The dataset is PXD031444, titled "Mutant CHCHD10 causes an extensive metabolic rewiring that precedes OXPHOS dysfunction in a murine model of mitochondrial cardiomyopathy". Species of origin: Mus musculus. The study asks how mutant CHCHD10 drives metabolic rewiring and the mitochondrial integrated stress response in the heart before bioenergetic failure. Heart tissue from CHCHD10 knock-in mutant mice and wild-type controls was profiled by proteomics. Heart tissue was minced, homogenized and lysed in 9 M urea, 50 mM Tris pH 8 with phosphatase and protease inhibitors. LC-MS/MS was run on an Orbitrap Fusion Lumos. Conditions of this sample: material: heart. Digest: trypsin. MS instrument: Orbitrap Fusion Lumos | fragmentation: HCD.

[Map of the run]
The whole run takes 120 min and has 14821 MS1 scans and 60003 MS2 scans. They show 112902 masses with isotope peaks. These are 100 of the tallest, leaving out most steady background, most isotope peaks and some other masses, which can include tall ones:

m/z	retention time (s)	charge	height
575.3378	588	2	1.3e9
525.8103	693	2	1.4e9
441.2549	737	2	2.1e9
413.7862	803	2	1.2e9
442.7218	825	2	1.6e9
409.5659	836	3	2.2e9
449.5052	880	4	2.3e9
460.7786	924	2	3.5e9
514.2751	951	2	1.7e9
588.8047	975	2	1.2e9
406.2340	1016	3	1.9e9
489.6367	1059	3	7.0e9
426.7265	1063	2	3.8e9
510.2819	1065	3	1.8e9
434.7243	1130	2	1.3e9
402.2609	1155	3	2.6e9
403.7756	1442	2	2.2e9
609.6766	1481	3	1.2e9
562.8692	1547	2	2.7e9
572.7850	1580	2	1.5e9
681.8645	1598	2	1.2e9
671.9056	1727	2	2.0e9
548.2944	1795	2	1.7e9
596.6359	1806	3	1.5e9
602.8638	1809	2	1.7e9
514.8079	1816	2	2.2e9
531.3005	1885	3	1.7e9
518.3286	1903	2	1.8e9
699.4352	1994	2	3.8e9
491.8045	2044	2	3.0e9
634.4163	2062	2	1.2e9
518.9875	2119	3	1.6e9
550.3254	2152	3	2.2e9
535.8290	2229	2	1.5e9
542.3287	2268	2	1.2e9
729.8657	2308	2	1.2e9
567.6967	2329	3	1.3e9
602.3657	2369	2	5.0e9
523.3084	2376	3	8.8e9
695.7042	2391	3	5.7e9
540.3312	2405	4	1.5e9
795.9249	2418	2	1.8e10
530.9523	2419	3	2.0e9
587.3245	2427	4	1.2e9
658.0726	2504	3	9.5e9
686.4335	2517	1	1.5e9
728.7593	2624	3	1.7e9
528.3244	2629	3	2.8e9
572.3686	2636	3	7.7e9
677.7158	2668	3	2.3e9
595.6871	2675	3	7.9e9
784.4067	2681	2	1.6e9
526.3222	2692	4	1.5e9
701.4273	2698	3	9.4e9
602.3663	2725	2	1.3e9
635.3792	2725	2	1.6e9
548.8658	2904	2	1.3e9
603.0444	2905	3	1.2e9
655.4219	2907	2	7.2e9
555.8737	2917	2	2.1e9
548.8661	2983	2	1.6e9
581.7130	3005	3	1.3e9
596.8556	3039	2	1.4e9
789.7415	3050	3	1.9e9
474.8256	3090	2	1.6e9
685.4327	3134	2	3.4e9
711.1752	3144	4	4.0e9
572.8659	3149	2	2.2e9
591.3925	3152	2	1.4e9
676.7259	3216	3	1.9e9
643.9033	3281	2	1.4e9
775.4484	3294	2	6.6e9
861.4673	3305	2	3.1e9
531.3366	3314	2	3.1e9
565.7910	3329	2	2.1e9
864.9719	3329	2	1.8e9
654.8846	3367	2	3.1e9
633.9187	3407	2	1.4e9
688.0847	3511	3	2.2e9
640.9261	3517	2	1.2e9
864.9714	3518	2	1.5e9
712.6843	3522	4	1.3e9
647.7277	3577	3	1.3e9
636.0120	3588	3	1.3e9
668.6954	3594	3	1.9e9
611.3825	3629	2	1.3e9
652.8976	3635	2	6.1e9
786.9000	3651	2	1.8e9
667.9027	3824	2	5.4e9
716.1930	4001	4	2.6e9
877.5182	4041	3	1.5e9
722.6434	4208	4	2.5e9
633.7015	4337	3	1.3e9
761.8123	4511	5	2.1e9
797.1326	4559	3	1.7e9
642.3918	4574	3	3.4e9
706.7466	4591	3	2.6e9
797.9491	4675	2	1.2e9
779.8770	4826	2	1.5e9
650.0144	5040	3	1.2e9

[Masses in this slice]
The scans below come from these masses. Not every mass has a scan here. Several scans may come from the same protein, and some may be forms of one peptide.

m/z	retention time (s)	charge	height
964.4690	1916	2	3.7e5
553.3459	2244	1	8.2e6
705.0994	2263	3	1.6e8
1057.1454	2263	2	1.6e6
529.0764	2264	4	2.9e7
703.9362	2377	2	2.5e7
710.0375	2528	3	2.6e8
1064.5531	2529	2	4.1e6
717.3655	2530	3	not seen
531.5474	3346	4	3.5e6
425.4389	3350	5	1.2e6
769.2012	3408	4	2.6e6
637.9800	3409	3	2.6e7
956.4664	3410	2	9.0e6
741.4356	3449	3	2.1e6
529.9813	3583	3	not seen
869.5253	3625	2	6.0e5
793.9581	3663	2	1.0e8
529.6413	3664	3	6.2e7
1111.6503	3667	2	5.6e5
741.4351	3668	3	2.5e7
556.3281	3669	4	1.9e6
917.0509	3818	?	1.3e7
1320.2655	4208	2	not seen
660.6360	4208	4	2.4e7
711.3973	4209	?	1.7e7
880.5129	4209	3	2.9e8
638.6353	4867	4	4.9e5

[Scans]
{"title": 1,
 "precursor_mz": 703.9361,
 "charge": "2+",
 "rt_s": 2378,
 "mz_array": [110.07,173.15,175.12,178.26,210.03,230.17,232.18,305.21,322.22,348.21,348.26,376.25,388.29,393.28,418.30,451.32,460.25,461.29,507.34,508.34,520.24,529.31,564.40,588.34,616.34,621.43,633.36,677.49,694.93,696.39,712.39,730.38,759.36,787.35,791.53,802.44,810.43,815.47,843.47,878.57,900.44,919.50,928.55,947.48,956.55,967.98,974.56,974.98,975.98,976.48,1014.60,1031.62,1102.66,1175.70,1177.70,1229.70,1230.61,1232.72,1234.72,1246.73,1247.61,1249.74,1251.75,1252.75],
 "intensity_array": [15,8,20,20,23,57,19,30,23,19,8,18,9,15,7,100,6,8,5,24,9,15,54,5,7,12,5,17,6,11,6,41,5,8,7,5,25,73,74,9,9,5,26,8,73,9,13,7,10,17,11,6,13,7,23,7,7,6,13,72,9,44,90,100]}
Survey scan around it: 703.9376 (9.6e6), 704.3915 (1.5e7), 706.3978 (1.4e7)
Potential peptides:
  (tmtpro)-AH(ox)SNILK(tmtpro) [probable]
Assigned peaks:
mz,ion
451.32,y1 +K(tmtpro)
564.40,y2 +L
677.49,y3 +I
791.53,y4 +N
878.57,y5 +S
1031.62,y6 +H(ox)
376.25,b1 +(tmtpro)-A
529.31,b2 +H(ox)
616.34,b3 +S
730.38,b4 +N
843.47,b5 +I
956.55,b6 +L
1014.60,y6-NH3
348.26,a1
588.34,a3
815.47,a5
928.55,a6
694.93,precursor-H2O^2
110.07,imm(H)
305.21,whole tag

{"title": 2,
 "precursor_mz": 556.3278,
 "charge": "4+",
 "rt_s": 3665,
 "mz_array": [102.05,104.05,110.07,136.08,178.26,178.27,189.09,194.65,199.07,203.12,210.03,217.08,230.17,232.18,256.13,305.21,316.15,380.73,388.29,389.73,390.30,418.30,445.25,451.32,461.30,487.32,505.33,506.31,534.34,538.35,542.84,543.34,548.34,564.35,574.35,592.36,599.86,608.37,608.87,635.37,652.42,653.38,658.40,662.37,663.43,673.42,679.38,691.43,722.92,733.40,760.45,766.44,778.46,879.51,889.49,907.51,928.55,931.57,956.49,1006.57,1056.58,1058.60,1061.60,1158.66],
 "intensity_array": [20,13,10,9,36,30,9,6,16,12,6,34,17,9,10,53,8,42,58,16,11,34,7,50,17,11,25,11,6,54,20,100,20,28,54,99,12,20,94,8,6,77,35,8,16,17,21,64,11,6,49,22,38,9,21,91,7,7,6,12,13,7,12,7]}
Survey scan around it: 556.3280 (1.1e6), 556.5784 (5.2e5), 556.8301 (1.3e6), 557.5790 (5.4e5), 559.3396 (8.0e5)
Potential peptides:
  (tmtpro)-ISSVSEVMK(tmtpro)DSK(tmtpro) [confident]
Assigned peaks:
mz,ion
451.32,y1 +K(tmtpro)
538.35,y2 +S
653.38,y3 +D
543.34,y4^2 +K(tmtpro)
608.87,y5^2 +M
658.40,y6^2 +V
722.92,y7^2 +E
766.44,y8^2 +S
418.30,b1 +(tmtpro)-I
505.33,b2 +S
592.36,b3 +S
691.43,b4 +V
778.46,b5 +S
907.51,b6 +E
1006.57,b7 +V
635.37,y3-H2O
534.34,y4-H2O^2
599.86,y5-H2O^2
487.32,b2-H2O
574.35,b3-H2O
673.42,b4-H2O
760.45,b5-H2O
889.49,b6-H2O
390.30,a1
879.51,a6
189.09,int. SE-CO
199.07,int. SE-H2O
217.08,int. SE
316.15,int. VSE
548.34,int. K(tmtpro)D
564.35,int. MK(tmtpro)
679.38,int. MK(tmtpro)D
102.05,imm(E)
104.05,imm(M)
305.21,whole tag

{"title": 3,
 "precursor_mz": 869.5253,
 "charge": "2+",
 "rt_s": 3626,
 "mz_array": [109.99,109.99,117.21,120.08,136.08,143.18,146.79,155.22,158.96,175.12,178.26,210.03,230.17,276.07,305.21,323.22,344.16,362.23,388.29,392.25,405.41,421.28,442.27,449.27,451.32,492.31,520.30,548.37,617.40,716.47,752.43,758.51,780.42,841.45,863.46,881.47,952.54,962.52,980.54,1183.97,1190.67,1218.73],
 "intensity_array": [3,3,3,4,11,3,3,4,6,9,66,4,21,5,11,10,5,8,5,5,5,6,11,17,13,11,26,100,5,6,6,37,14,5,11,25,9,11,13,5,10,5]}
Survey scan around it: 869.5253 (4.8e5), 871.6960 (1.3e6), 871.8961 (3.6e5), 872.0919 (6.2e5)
Potential peptides:
  (tmtpro)-GSAPYTVPLPK(tmtpro) [confident]
Assigned peaks:
mz,ion
451.32,y1 +K(tmtpro)
548.37,y2 +P
758.51,y4 +PL
362.23,b1 +(tmtpro)-G
449.27,b2 +S
520.30,b3 +A
780.42,b5 +PY
881.47,b6 +T
980.54,b7 +V
1190.67,b9 +PL
863.46,b6-H2O
962.52,b7-H2O
421.28,a2
492.31,a3
752.43,a5
952.54,a7
136.08,imm(Y)
305.21,whole tag

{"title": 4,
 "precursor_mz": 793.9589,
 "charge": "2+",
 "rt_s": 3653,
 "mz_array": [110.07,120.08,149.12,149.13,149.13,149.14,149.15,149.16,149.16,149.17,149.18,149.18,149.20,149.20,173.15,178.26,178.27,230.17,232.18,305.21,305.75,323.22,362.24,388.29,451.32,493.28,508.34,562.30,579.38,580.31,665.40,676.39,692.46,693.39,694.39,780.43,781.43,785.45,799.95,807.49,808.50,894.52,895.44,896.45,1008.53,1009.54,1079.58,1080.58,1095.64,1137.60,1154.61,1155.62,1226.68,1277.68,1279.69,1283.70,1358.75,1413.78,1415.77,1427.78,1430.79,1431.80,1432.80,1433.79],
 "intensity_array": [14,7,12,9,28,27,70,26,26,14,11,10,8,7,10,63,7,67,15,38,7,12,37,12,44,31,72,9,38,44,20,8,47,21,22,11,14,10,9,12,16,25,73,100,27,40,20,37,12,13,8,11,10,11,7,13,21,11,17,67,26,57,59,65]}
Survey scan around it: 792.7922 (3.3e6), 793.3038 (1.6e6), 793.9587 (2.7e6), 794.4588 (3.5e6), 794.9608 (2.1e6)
Potential peptides:
  (tmtpro)-GMSISDLAGK(tmtpro) [confident]
Assigned peaks:
mz,ion
451.32,y1 +K(tmtpro)
508.34,y2 +G
579.38,y3 +A
692.46,y4 +L
807.49,y5 +D
894.52,y6 +S
362.24,b1 +(tmtpro)-G
493.28,b2 +M
580.31,b3 +S
693.39,b4 +I
780.43,b5 +S
895.44,b6 +D
1008.53,b7 +L
1079.58,b8 +A
562.30,b3-H2O
665.40,a4
305.21,whole tag

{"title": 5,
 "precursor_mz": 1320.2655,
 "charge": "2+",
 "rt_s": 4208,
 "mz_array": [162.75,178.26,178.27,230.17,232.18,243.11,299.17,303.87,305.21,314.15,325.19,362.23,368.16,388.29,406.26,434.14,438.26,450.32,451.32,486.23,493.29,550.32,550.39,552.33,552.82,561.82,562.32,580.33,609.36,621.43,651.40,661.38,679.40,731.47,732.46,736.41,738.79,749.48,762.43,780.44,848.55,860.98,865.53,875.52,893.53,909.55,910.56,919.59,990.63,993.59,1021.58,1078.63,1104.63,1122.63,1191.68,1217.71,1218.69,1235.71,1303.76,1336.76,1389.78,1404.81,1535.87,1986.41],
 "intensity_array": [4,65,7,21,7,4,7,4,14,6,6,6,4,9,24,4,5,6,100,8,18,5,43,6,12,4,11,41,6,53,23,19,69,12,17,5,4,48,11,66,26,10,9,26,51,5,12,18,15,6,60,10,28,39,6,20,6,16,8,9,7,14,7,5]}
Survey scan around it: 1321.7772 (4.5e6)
Potential peptides:
  (tmtpro)-TSSVTLQTITAQNAAVQAVK(tmtpro) [confident]
Assigned peaks:
mz,ion
451.32,y1 +K(tmtpro)
550.39,y2 +V
621.43,y3 +A
749.48,y4 +Q
848.55,y5 +V
919.59,y6 +A
990.63,y7 +A
1303.76,y10 +AQN
1404.81,y11 +T
406.26,b1 +(tmtpro)-T
493.29,b2 +S
580.33,b3 +S
679.40,b4 +V
780.44,b5 +T
893.53,b6 +L
1021.58,b7 +Q
1122.63,b8 +T
1235.71,b9 +I
1336.76,b10 +T
1535.87,b12 +AQ
731.47,y4-H2O
732.46,y4-NH3
562.32,b3-H2O
661.38,b4-H2O
762.43,b5-H2O
875.52,b6-H2O
1217.71,b9-H2O
1218.69,b9-NH3
1389.78,b11-H2O
552.33,a3
651.40,a4
865.53,a6
993.59,a7
243.11,int. QN
299.17,int. AVQ
314.15,int. AQN
305.21,whole tag

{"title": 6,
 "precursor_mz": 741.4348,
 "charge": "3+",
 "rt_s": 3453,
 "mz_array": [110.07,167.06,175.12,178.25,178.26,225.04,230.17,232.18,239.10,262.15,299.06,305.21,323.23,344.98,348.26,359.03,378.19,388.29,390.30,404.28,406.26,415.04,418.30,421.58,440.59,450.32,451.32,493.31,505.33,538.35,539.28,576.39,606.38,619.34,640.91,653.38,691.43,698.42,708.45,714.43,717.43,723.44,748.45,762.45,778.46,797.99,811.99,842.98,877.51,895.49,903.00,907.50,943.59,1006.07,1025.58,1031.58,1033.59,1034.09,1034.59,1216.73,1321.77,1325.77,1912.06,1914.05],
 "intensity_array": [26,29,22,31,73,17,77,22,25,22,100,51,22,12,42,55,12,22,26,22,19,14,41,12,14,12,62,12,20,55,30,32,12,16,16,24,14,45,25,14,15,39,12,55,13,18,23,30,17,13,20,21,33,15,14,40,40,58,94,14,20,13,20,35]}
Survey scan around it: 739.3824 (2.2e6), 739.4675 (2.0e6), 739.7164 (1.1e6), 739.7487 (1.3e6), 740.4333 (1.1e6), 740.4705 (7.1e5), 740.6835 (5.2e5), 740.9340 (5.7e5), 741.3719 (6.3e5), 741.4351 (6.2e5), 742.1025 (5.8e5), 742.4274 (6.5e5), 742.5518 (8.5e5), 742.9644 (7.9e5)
The same neutral mass as scan 2, at another charge, but 4 min earlier. Recurring here: that scan's b1, b2, b4, b5, b6, y1, y2 and y3.
Potential peptides:
  (tmtpro)-ISSVSEVMK(tmtpro)DSK(tmtpro) [confident]
Assigned peaks:
mz,ion
451.32,y1 +K(tmtpro)
538.35,y2 +S
653.38,y3 +D
1216.73,y5 +MK(tmtpro)
903.00,y11^2
418.30,b1 +(tmtpro)-I
505.33,b2 +S
691.43,b4 +SV
778.46,b5 +S
907.50,b6 +E
842.98,b10^2
390.30,a1
305.21,whole tag

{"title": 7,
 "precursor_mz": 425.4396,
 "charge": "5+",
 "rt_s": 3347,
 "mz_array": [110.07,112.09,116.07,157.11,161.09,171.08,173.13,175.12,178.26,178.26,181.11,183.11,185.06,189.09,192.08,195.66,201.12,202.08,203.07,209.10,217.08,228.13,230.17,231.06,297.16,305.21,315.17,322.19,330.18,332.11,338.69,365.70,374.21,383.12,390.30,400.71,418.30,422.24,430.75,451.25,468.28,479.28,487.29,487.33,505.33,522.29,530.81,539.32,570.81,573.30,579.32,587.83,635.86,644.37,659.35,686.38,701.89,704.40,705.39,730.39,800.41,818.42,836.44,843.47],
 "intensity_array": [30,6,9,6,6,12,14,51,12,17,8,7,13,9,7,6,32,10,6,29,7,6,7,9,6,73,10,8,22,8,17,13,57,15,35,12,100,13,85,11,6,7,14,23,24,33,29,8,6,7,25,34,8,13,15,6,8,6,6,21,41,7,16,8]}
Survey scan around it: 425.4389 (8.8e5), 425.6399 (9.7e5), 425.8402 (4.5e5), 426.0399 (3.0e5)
Potential peptides:
  (tmtpro)-LSTDDLNSLIAHAHRR [confident]
Assigned peaks:
mz,ion
175.12,y1 +R
468.28,y3 +HR
539.32,y4 +A
338.69,y5^2 +H
374.21,y6^2 +A
430.75,y7^2 +I
487.29,y8^2 +L
530.81,y9^2 +S
587.83,y10^2 +N
644.37,y11^2 +L
701.89,y12^2 +D
418.30,b1 +(tmtpro)-L
505.33,b2 +S
836.44,b5 +TDD
157.11,y1-H2O
451.25,y3-NH3
522.29,y4-NH3
659.35,y5-NH3
330.18,y5-NH3^2
730.39,y6-NH3
365.70,y6-NH3^2
843.47,y7-NH3
422.24,y7-NH3^2
579.32,y10-NH3^2
635.86,y11-NH3^2
818.42,b5-H2O
390.30,a1
161.09,int. ST-CO
171.08,int. ST-H2O
173.13,int. SL-CO
181.11,int. AH-CO
183.11,int. SL-H2O
189.09,int. ST
201.12,int. SL
202.08,int. NS
203.07,int. DD-CO
209.10,int. AH
217.08,int. TD
228.13,int. LN
231.06,int. DD
297.16,int. LNS-H2O
315.17,int. LNS
322.19,int. IAH
332.11,int. TDD
110.07,imm(H)
112.09,imm(R-NH3)
305.21,whole tag

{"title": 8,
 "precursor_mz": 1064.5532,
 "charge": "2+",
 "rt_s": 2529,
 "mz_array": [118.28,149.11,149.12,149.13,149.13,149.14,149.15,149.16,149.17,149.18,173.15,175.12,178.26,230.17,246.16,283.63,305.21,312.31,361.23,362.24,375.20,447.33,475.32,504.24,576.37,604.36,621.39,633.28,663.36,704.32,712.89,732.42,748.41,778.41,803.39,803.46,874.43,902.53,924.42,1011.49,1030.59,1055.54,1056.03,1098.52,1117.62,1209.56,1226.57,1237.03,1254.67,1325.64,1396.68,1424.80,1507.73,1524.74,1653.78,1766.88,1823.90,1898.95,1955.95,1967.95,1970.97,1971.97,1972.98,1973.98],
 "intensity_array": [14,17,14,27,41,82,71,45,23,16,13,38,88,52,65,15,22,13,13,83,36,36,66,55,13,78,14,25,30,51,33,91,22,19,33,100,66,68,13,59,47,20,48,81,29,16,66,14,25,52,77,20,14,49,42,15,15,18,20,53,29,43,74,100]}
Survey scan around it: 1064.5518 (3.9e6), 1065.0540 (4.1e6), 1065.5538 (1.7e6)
Potential peptides:
  (tmtpro)-GIEQAVQSHAVAEEEAR [confident]
Assigned peaks:
mz,ion
175.12,y1 +R
246.16,y2 +A
375.20,y3 +E
504.24,y4 +E
633.28,y5 +E
704.32,y6 +A
803.39,y7 +V
874.43,y8 +A
1011.49,y9 +H
1098.52,y10 +S
1226.57,y11 +Q
1325.64,y12 +V
1396.68,y13 +A
1524.74,y14 +Q
1653.78,y15 +E
1766.88,y16 +I
362.24,b1 +(tmtpro)-G
475.32,b2 +I
604.36,b3 +E
732.42,b4 +Q
803.46,b5 +A
902.53,b6 +V
1030.59,b7 +Q
1117.62,b8 +S
1254.67,b9 +H
663.36,b10^2 +A
712.89,b11^2 +V
748.41,b12^2 +A
1209.56,y11-NH3
447.33,a2
576.37,a3
1055.54,precursor-H2O^2
1056.03,precursor-NH3^2
305.21,whole tag

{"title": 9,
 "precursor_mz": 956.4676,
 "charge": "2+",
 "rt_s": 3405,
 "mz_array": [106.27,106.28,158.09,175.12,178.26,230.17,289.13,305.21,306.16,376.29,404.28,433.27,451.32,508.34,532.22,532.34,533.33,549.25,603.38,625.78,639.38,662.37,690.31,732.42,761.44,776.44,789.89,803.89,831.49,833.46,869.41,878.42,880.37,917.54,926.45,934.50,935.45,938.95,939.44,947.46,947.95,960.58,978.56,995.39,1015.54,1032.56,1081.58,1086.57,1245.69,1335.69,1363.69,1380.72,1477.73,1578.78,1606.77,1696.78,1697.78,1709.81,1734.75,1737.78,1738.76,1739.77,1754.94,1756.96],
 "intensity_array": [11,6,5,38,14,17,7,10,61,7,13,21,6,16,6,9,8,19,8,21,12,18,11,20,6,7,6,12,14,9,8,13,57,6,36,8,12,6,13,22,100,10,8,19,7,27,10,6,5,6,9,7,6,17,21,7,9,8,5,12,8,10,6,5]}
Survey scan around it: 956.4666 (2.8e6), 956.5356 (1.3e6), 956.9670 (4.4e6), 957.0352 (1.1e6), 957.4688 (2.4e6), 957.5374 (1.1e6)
Potential peptides:
  (tmtpro)-VEEVRDAMENEMR [confident]
Assigned peaks:
mz,ion
175.12,y1 +R
306.16,y2 +M
549.25,y4 +NE
880.37,y7 +AME
995.39,y8 +D
625.78,y10^2 +VR
690.31,y11^2 +E
404.28,b1 +(tmtpro)-V
533.33,b2 +E
662.37,b3 +E
761.44,b4 +V
917.54,b5 +R
1032.56,b6 +D
1363.69,b9 +AME
1477.73,b10 +N
1606.77,b11 +E
803.89,b11^2
869.41,b12^2 +M
158.09,y1-NH3
289.13,y2-NH3
532.22,y4-NH3
1015.54,b6-NH3
1086.57,b7-NH3
376.29,a1
1335.69,a9
1578.78,a11
947.46,precursor-H2O^2
947.95,precursor-NH3^2
305.21,whole tag

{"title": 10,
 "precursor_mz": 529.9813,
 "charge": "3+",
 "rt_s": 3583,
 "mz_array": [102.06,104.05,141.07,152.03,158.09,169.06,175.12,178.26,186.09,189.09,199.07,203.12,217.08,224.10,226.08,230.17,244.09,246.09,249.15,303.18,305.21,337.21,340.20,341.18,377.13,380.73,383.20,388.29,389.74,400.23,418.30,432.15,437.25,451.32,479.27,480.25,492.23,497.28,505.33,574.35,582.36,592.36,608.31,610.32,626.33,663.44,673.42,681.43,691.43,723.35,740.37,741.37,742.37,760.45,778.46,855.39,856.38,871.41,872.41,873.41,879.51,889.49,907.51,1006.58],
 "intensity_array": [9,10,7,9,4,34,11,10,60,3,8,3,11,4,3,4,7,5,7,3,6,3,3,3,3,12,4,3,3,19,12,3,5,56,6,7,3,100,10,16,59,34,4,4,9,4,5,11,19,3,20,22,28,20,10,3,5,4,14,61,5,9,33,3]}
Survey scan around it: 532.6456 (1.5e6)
Compared with scan 2, the neutral mass is about 634.36 Da lighter. Shared peaks include scan 2's b1, b2, b3, b4, b5, b6, b7 and y1.
Potential peptides:
  (tmtpro)-ISSVSEVMK(tmtpro) [confident]
Assigned peaks:
mz,ion
451.32,y1 +K(tmtpro)
582.36,y2 +M
681.43,y3 +V
418.30,b1 +(tmtpro)-I
505.33,b2 +S
592.36,b3 +S
691.43,b4 +V
778.46,b5 +S
907.51,b6 +E
1006.58,b7 +V
574.35,b3-H2O
673.42,b4-H2O
760.45,b5-H2O
889.49,b6-H2O
663.44,a4
879.51,a6
102.06,imm(E)
104.05,imm(M)
305.21,whole tag

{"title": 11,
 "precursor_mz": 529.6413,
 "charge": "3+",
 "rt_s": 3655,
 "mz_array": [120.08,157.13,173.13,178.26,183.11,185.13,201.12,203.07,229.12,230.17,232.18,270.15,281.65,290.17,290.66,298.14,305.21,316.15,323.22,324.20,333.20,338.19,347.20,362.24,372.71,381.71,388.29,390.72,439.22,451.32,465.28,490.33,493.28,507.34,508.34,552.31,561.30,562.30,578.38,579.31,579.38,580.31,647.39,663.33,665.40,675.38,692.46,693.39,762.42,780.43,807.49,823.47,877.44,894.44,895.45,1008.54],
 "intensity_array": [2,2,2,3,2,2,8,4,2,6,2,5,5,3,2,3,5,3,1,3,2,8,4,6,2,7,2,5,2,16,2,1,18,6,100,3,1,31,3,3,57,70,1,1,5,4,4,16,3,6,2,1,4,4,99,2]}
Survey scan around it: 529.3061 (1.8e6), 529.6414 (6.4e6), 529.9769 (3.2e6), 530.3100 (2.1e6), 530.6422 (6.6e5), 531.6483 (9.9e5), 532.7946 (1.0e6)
The same neutral mass as scan 4, in a different charge state and at about the same time. The peaks in common include that scan's b5, b6, b7, y1, y2, y3, y4 and y5.
Potential peptides:
  (tmtpro)-GMSISDLAGK(tmtpro) [confident]
Assigned peaks:
mz,ion
451.32,y1 +K(tmtpro)
508.34,y2 +G
579.38,y3 +A
692.46,y4 +L
807.49,y5 +D
362.24,b1 +(tmtpro)-G
493.28,b2 +M
580.31,b3 +S
693.39,b4 +I
780.43,b5 +S
895.45,b6 +D
1008.54,b7 +L
490.33,y2-H2O
562.30,b3-H2O
675.38,b4-H2O
762.42,b5-H2O
877.44,b6-H2O
465.28,a2
552.31,a3
665.40,a4
157.13,int. LA-CO
173.13,int. SI-CO
183.11,int. SI-H2O
185.13,int. LA
201.12,int. SI
203.07,int. SD
229.12,int. DL
298.14,int. ISD-H2O
316.15,int. ISD
305.21,whole tag

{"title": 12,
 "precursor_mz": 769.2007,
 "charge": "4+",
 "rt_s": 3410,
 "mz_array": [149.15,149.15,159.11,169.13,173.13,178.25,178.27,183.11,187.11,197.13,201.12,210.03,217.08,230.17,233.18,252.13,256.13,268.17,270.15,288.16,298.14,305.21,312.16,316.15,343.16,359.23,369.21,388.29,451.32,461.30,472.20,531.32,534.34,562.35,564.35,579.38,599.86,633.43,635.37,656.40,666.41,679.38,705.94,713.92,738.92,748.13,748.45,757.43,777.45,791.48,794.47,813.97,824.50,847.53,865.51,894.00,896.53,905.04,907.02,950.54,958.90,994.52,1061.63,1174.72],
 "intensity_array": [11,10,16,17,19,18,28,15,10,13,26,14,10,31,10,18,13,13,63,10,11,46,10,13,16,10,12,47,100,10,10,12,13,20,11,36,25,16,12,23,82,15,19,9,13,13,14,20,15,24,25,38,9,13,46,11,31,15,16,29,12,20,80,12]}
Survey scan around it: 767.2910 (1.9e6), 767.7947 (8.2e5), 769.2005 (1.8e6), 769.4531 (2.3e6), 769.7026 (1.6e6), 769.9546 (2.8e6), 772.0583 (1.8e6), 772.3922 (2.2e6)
Potential peptides:
  ISSVSEVMK(tmtpro)DSK(tmtpro)LPVAQSQK(tmtpro) [confident]
Assigned peaks:
mz,ion
451.32,y1 +K(tmtpro)
579.38,y2 +Q
666.41,y3 +S
794.47,y4 +Q
865.51,y5 +A
1061.63,y7 +PV
531.32,y7^2
1174.72,y8 +L
847.53,y10^2 +SK(tmtpro)
905.04,y11^2 +D
791.48,y13^3 +MK(tmtpro)
824.50,y14^3 +V
896.53,y16^3 +SE
201.12,b2 +IS
288.16,b3 +S
950.54,b12^2
562.35,y2-NH3
777.45,y4-NH3
183.11,b2-H2O
270.15,b3-H2O
369.21,b4-H2O
173.13,a2
159.11,int. SV-CO
169.13,int. PV-CO
187.11,int. SV
197.13,int. PV
217.08,int. SE
268.17,int. PVA
298.14,int. VSE-H2O
316.15,int. VSE
564.35,int. MK(tmtpro)
633.43,int. SK(tmtpro)L
635.37,int. K(tmtpro)DS
679.38,int. MK(tmtpro)D
748.45,int. DSK(tmtpro)L
305.21,whole tag

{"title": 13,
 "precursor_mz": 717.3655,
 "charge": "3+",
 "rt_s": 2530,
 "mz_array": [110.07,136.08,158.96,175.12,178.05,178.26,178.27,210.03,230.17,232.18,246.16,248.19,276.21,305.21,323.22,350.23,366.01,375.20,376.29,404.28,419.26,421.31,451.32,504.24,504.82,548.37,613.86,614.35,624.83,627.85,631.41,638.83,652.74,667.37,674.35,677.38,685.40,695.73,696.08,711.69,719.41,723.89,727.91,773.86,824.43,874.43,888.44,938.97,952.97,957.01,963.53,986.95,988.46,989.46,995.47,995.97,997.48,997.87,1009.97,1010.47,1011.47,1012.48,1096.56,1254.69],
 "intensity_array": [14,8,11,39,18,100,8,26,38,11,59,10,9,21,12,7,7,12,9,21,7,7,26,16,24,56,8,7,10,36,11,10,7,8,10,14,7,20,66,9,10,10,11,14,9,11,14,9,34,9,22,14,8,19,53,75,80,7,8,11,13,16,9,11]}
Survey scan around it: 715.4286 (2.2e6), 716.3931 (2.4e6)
Compared with scan 8, this peptide measures about 21.98 Da heavier. Recurring here: that scan's y1, y2, y3, y4, y8 and y9. Moved by the same mass, divided by the ion's charge: that scan's b10^2 to 674.35, b11^2 to 723.89.
Potential peptides:
  (tmtpro)-GIEQAVQSHAVAEEEAR plus a sodium ion in place of a proton (+21.982 Da), site not determined [probable]
Assigned peaks:
mz,ion
175.12,y1 +R
246.16,y2 +A
375.20,y3 +E
504.24,y4 +E
874.43,y8
1011.47,y9 +H
638.83,b9^2
674.35,b10^2 +A
723.89,b11^2 +V
888.44,b14^2 +AEE
952.97,b15^2 +E
711.69,precursor-NH3^3
110.07,imm(H)
305.21,whole tag
1012.48,y9 13C

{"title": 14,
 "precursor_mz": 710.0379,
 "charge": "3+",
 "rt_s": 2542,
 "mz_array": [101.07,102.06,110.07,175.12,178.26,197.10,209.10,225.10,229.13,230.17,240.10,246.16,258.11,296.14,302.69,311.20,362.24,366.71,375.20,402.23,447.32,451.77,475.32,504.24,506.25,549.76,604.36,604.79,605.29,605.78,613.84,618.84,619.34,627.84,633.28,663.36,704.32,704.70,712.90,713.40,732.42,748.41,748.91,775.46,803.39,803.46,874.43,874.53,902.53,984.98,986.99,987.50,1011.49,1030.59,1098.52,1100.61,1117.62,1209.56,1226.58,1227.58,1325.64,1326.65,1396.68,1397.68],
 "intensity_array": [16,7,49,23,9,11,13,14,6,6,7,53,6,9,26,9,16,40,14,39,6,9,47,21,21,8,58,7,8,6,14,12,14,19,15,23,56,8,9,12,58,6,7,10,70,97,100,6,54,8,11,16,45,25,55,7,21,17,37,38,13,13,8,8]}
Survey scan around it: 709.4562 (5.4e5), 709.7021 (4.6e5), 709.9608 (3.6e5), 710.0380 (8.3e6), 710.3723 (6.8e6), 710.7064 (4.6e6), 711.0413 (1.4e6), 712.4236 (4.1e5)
The same neutral mass as scan 8, at another charge and at about the same time. Shared peaks include that scan's y6, y7, y8, y9, y10, y11, y12 and y13.
Potential peptides:
  (tmtpro)-GIEQAVQSHAVAEEEAR [confident]
Assigned peaks:
mz,ion
175.12,y1 +R
246.16,y2 +A
375.20,y3 +E
504.24,y4 +E
633.28,y5 +E
704.32,y6 +A
803.39,y7 +V
874.43,y8 +A
1011.49,y9 +H
506.25,y9^2
1098.52,y10 +S
549.76,y10^2
1226.58,y11 +Q
1325.64,y12 +V
1396.68,y13 +A
362.24,b1 +(tmtpro)-G
475.32,b2 +I
604.36,b3 +E
732.42,b4 +Q
803.46,b5 +A
902.53,b6 +V
1030.59,b7 +Q
1117.62,b8 +S
627.84,b9^2 +H
663.36,b10^2 +A
712.90,b11^2 +V
748.41,b12^2 +A
229.13,y2-NH3
1209.56,y11-NH3
604.79,y11-H2O^2
618.84,b9-H2O^2
447.32,a2
775.46,a5
874.53,a6
197.10,int. SH-CO
209.10,int. HA
225.10,int. SH
240.10,int. EQ-H2O
258.11,int. EQ
296.14,int. SHA
101.07,imm(Q)
102.06,imm(E)
110.07,imm(H)
605.29,y11-H2O^2 13C
619.34,b9-H2O^2 13C
713.40,b11^2 13C
748.91,b12^2 13C
1227.58,y11 13C
1326.65,y12 13C
1397.68,y13 13C

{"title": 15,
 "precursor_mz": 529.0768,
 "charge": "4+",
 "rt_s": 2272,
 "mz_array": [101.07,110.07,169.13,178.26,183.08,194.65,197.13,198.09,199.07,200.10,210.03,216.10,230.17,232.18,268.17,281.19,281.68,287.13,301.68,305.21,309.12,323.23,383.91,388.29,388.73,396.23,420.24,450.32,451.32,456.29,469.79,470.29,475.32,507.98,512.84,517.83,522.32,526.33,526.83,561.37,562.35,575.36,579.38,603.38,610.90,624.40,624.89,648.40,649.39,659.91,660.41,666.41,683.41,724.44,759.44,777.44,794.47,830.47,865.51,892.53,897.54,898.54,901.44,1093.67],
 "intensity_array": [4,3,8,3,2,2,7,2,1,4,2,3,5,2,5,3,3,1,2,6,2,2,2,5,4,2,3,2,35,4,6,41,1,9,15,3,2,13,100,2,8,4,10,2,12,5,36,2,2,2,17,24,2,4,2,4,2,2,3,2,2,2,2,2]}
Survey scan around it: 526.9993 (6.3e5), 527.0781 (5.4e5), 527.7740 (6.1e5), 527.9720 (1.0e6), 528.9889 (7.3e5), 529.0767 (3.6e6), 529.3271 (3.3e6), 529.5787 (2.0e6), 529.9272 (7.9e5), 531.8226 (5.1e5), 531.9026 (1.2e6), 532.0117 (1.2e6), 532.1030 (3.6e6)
Against scan 12, this peptide measures about 960.50 Da lighter. The peaks in common include scan 12's y1, y2, y3, y4 and y5. Moved by the same mass, divided by the ion's charge: scan 12's b12^2 to 470.29 (b3^2 here).
Potential peptides:
  (tmtpro)-DSK(tmtpro)LPVAQSQK(tmtpro) [confident]
Assigned peaks:
mz,ion
451.32,y1 +K(tmtpro)
579.38,y2 +Q
666.41,y3 +S
794.47,y4 +Q
865.51,y5 +A
420.24,b1 +(tmtpro)-D
470.29,b3^2 +SK(tmtpro)
526.83,b4^2 +L
575.36,b5^2 +P
624.89,b6^2 +V
660.41,b7^2 +A
724.44,b8^2 +Q
561.37,y2-H2O
562.35,y2-NH3
281.68,y2-NH3^2
648.40,y3-H2O
649.39,y3-NH3
777.44,y4-NH3
388.73,y4-H2O^2
522.32,y7-H2O^2
517.83,b4-H2O^2
169.13,int. PV-CO
197.13,int. PV
198.09,int. QS-H2O
200.10,int. AQ
216.10,int. QS
268.17,int. PVA
287.13,int. AQS
396.23,int. PVAQ
101.07,imm(Q)
305.21,whole tag

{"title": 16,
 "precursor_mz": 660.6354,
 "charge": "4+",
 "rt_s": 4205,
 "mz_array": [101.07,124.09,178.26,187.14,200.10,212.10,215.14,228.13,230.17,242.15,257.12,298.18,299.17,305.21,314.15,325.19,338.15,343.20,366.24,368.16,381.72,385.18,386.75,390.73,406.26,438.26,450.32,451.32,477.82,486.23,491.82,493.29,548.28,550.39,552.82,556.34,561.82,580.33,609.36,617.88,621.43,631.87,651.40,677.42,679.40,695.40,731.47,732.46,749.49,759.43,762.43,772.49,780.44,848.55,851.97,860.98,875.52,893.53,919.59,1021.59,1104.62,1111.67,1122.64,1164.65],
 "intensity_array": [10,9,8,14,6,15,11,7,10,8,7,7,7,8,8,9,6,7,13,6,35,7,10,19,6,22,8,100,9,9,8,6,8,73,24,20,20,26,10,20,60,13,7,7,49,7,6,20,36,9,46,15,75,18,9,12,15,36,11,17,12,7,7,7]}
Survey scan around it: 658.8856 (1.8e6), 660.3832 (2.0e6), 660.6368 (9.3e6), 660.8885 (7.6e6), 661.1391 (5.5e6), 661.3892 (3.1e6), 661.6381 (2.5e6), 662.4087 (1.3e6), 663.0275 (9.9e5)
Same neutral mass as scan 5, at another charge and at about the same time. Shared peaks include scan 5's b7, b8, y1, y2, y3, y4, y5 and y6.
Potential peptides:
  (tmtpro)-TSSVTLQTITAQNAAVQAVK(tmtpro) [confident]
Assigned peaks:
mz,ion
451.32,y1 +K(tmtpro)
550.39,y2 +V
621.43,y3 +A
749.49,y4 +Q
848.55,y5 +V
919.59,y6 +A
406.26,b1 +(tmtpro)-T
493.29,b2 +S
580.33,b3 +S
679.40,b4 +V
780.44,b5 +T
893.53,b6 +L
1021.59,b7 +Q
1122.64,b8 +T
731.47,y4-H2O
732.46,y4-NH3
762.43,b5-H2O
875.52,b6-H2O
1104.62,b8-H2O
651.40,a4
187.14,int. TL-CO
200.10,int. AQ
215.14,int. TL
228.13,int. VQ
242.15,int. LQ
257.12,int. NAA
299.17,int. AVQ
314.15,int. AQN
325.19,int. TLQ-H2O
343.20,int. TLQ
385.18,int. AQNA
101.07,imm(Q)
305.21,whole tag

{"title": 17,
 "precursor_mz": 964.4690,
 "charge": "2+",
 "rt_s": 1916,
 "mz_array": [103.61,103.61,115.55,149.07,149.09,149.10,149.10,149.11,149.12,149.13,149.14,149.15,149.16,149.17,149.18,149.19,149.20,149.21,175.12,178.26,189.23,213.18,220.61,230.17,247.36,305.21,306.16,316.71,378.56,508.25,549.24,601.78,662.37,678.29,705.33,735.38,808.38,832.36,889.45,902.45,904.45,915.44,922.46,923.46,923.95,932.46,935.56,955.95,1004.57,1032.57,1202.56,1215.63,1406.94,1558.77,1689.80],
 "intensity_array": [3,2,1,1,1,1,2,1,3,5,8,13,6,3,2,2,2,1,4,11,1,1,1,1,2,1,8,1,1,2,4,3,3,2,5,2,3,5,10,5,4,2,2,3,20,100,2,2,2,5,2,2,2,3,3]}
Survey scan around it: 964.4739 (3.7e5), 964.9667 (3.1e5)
Relative to scan 9, the neutral mass is about 16.00 Da heavier. Recurring here: that scan's b3, b6, y1, y2 and y4.
Potential peptides:
  (tmtpro)-VEEVRDAM(ox)ENEMR [probable]
Assigned peaks:
mz,ion
175.12,y1 +R
306.16,y2 +M
549.24,y4 +NE
678.29,y5 +E
662.37,b3 +(tmtpro)-VEE
1032.57,b6 +VRD
832.36,y7-CH4SO
1202.56,y10-CH4SO
1558.77,b11-CH4SO
1689.80,b12-CH4SO
1004.57,a6
932.46,precursor-CH4SO^2
955.95,precursor-NH3^2
305.21,whole tag

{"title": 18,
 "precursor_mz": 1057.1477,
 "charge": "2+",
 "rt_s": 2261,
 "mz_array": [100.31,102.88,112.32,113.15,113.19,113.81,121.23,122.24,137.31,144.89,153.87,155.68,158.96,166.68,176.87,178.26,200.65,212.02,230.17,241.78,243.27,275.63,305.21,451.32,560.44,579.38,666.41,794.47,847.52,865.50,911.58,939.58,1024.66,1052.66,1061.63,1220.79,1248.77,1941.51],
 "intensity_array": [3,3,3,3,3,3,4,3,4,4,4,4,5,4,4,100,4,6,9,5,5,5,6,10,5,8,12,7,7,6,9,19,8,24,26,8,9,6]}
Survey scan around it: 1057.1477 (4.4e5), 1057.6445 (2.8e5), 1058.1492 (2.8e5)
The same neutral mass as scan 15, in a different charge state and at about the same time. The peaks in common include scan 15's y1, y2, y3, y4 and y5.
Potential peptides:
  (tmtpro)-DSK(tmtpro)LPVAQSQK(tmtpro) [confident]
Assigned peaks:
mz,ion
451.32,y1 +K(tmtpro)
579.38,y2 +Q
666.41,y3 +S
794.47,y4 +Q
865.50,y5 +A
1061.63,y7 +PV
847.52,y10^2 +SK(tmtpro)L
939.58,b3 +(tmtpro)-DSK(tmtpro)
1052.66,b4 +L
1248.77,b6 +PV
911.58,a3
1024.66,a4
1220.79,a6
305.21,whole tag

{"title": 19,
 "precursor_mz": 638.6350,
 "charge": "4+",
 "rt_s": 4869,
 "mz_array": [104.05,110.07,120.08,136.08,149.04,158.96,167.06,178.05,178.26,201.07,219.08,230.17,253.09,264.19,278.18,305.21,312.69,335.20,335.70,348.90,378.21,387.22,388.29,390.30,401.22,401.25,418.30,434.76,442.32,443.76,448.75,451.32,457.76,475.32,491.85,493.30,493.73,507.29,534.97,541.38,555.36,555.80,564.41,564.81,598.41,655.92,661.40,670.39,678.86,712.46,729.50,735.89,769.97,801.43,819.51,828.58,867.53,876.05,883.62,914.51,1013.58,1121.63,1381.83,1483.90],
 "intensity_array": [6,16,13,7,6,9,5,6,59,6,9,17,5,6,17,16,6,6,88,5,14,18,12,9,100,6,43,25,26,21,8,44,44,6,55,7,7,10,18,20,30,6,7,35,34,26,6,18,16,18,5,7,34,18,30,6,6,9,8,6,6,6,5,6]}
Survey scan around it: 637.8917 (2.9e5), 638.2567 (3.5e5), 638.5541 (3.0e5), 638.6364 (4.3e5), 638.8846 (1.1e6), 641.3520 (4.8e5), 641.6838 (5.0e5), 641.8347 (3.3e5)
Potential peptides:
  (tmtpro)-LHN(deam)MIVDLDNVVK(tmtpro)K(tmtpro) [confident]
Assigned peaks:
mz,ion
451.32,y1 +K(tmtpro)
883.62,y2 +K(tmtpro)
442.32,y2^2
491.85,y3^2 +V
541.38,y4^2 +V
598.41,y5^2 +N
655.92,y6^2 +D
712.46,y7^2 +L
769.97,y8^2 +D
819.51,y9^2 +V
876.05,y10^2 +I
418.30,b1 +(tmtpro)-L
555.36,b2 +H
278.18,b2^2
670.39,b3 +N(deam)
335.70,b3^2
801.43,b4 +M
401.22,b4^2
914.51,b5 +I
457.76,b5^2
1013.58,b6 +V
507.29,b6^2
564.81,b7^2 +D
678.86,b9^2 +LD
735.89,b10^2 +N
867.53,y10-NH3^2
448.75,b5-H2O^2
555.80,b7-H2O^2
390.30,a1
253.09,int. HN(deam)
104.05,imm(M)
110.07,imm(H)
305.21,whole tag

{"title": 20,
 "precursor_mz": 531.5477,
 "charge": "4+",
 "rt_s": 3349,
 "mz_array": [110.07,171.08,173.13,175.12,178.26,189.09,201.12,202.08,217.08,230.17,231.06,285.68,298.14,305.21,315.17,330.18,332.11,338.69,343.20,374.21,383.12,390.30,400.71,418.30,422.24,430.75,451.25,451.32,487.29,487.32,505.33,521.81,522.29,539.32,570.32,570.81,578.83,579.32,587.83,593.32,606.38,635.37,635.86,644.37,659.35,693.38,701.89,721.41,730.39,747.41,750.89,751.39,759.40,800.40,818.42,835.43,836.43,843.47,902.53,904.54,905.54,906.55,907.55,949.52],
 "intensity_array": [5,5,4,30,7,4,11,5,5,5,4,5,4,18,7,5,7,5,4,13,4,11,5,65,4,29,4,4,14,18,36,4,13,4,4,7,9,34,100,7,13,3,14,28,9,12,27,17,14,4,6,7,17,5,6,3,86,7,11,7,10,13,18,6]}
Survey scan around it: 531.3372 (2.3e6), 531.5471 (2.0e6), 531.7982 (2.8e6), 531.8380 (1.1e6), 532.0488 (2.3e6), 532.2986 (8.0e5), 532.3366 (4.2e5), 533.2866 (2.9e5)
The same neutral mass as scan 7, in a different charge state and at about the same time. Shared peaks include that scan's y4, y5^2, y6^2, y7^2, y8^2, y10^2, y11^2 and y12^2.
Potential peptides:
  (tmtpro)-LSTDDLNSLIAHAHRR [confident]
Assigned peaks:
mz,ion
175.12,y1 +R
539.32,y4 +AHR
338.69,y5^2 +H
747.41,y6 +A
374.21,y6^2
430.75,y7^2 +I
487.29,y8^2 +L
587.83,y10^2 +NS
644.37,y11^2 +L
701.89,y12^2 +D
759.40,y13^2 +D
418.30,b1 +(tmtpro)-L
505.33,b2 +S
606.38,b3 +T
721.41,b4 +D
836.43,b5 +D
949.52,b6 +L
451.25,y3-NH3
522.29,y4-NH3
659.35,y5-NH3
330.18,y5-NH3^2
730.39,y6-NH3
843.47,y7-NH3
422.24,y7-NH3^2
521.81,y9-H2O^2
578.83,y10-H2O^2
579.32,y10-NH3^2
635.37,y11-H2O^2
635.86,y11-NH3^2
693.38,y12-NH3^2
750.89,y13-NH3^2
487.32,b2-H2O
818.42,b5-H2O
390.30,a1
171.08,int. ST-H2O
173.13,int. SL-CO
189.09,int. ST
201.12,int. SL
202.08,int. NS
217.08,int. TD
231.06,int. DD
315.17,int. LNS
332.11,int. TDD
110.07,imm(H)
305.21,whole tag
751.39,y13-NH3^2 13C

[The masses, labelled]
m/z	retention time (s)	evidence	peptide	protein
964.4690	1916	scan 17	(tmtpro)-VEEVRDAM(ox)ENEMR	Immt
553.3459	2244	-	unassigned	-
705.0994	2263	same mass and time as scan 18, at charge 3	(tmtpro)-DSK(tmtpro)LPVAQSQK(tmtpro)	Immt
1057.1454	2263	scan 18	(tmtpro)-DSK(tmtpro)LPVAQSQK(tmtpro)	Immt
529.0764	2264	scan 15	(tmtpro)-DSK(tmtpro)LPVAQSQK(tmtpro)	Immt
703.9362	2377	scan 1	(tmtpro)-AH(ox)SNILK(tmtpro)	Immt
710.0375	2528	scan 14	(tmtpro)-GIEQAVQSHAVAEEEAR	Immt
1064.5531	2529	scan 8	(tmtpro)-GIEQAVQSHAVAEEEAR	Immt
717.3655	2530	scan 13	(tmtpro)-GIEQAVQSHAVAEEEAR with a sodium ion in place of a proton (+21.982 Da); the site is not settled	Immt
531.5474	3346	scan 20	(tmtpro)-LSTDDLNSLIAHAHRR	Immt
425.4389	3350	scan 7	(tmtpro)-LSTDDLNSLIAHAHRR	Immt
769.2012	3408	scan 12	ISSVSEVMK(tmtpro)DSK(tmtpro)LPVAQSQK(tmtpro)	Immt
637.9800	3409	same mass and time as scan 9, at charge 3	(tmtpro)-VEEVRDAMENEMR	Immt
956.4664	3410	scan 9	(tmtpro)-VEEVRDAMENEMR	Immt
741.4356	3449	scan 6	(tmtpro)-ISSVSEVMK(tmtpro)DSK(tmtpro)	Immt
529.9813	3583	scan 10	(tmtpro)-ISSVSEVMK(tmtpro)	Immt
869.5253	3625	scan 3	(tmtpro)-GSAPYTVPLPK(tmtpro)	Immt
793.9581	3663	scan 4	(tmtpro)-GMSISDLAGK(tmtpro)	Immt
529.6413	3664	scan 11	(tmtpro)-GMSISDLAGK(tmtpro)	Immt
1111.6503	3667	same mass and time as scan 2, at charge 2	(tmtpro)-ISSVSEVMK(tmtpro)DSK(tmtpro)	Immt
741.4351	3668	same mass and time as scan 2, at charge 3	(tmtpro)-ISSVSEVMK(tmtpro)DSK(tmtpro)	Immt
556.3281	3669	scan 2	(tmtpro)-ISSVSEVMK(tmtpro)DSK(tmtpro)	Immt
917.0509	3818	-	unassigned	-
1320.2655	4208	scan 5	(tmtpro)-TSSVTLQTITAQNAAVQAVK(tmtpro)	Immt
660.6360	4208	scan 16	(tmtpro)-TSSVTLQTITAQNAAVQAVK(tmtpro)	Immt
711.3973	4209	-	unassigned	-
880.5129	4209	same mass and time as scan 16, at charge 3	(tmtpro)-TSSVTLQTITAQNAAVQAVK(tmtpro)	Immt
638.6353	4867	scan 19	(tmtpro)-LHN(deam)MIVDLDNVVK(tmtpro)K(tmtpro)	Immt

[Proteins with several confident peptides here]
- Scans 1, 2, 3, 4, 5, 6, 7, 8, 9, 10, 11, 12, 13, 14, 15, 16, 17, 18, 19 and 20: 12 peptides of MICOS complex subunit Mic60 (Immt, Q8CAQ8). These scans cover residues 91-101, 111-130, 230-256, 330-343, 385-410, 467-479 and 547-563 of its 757 residues.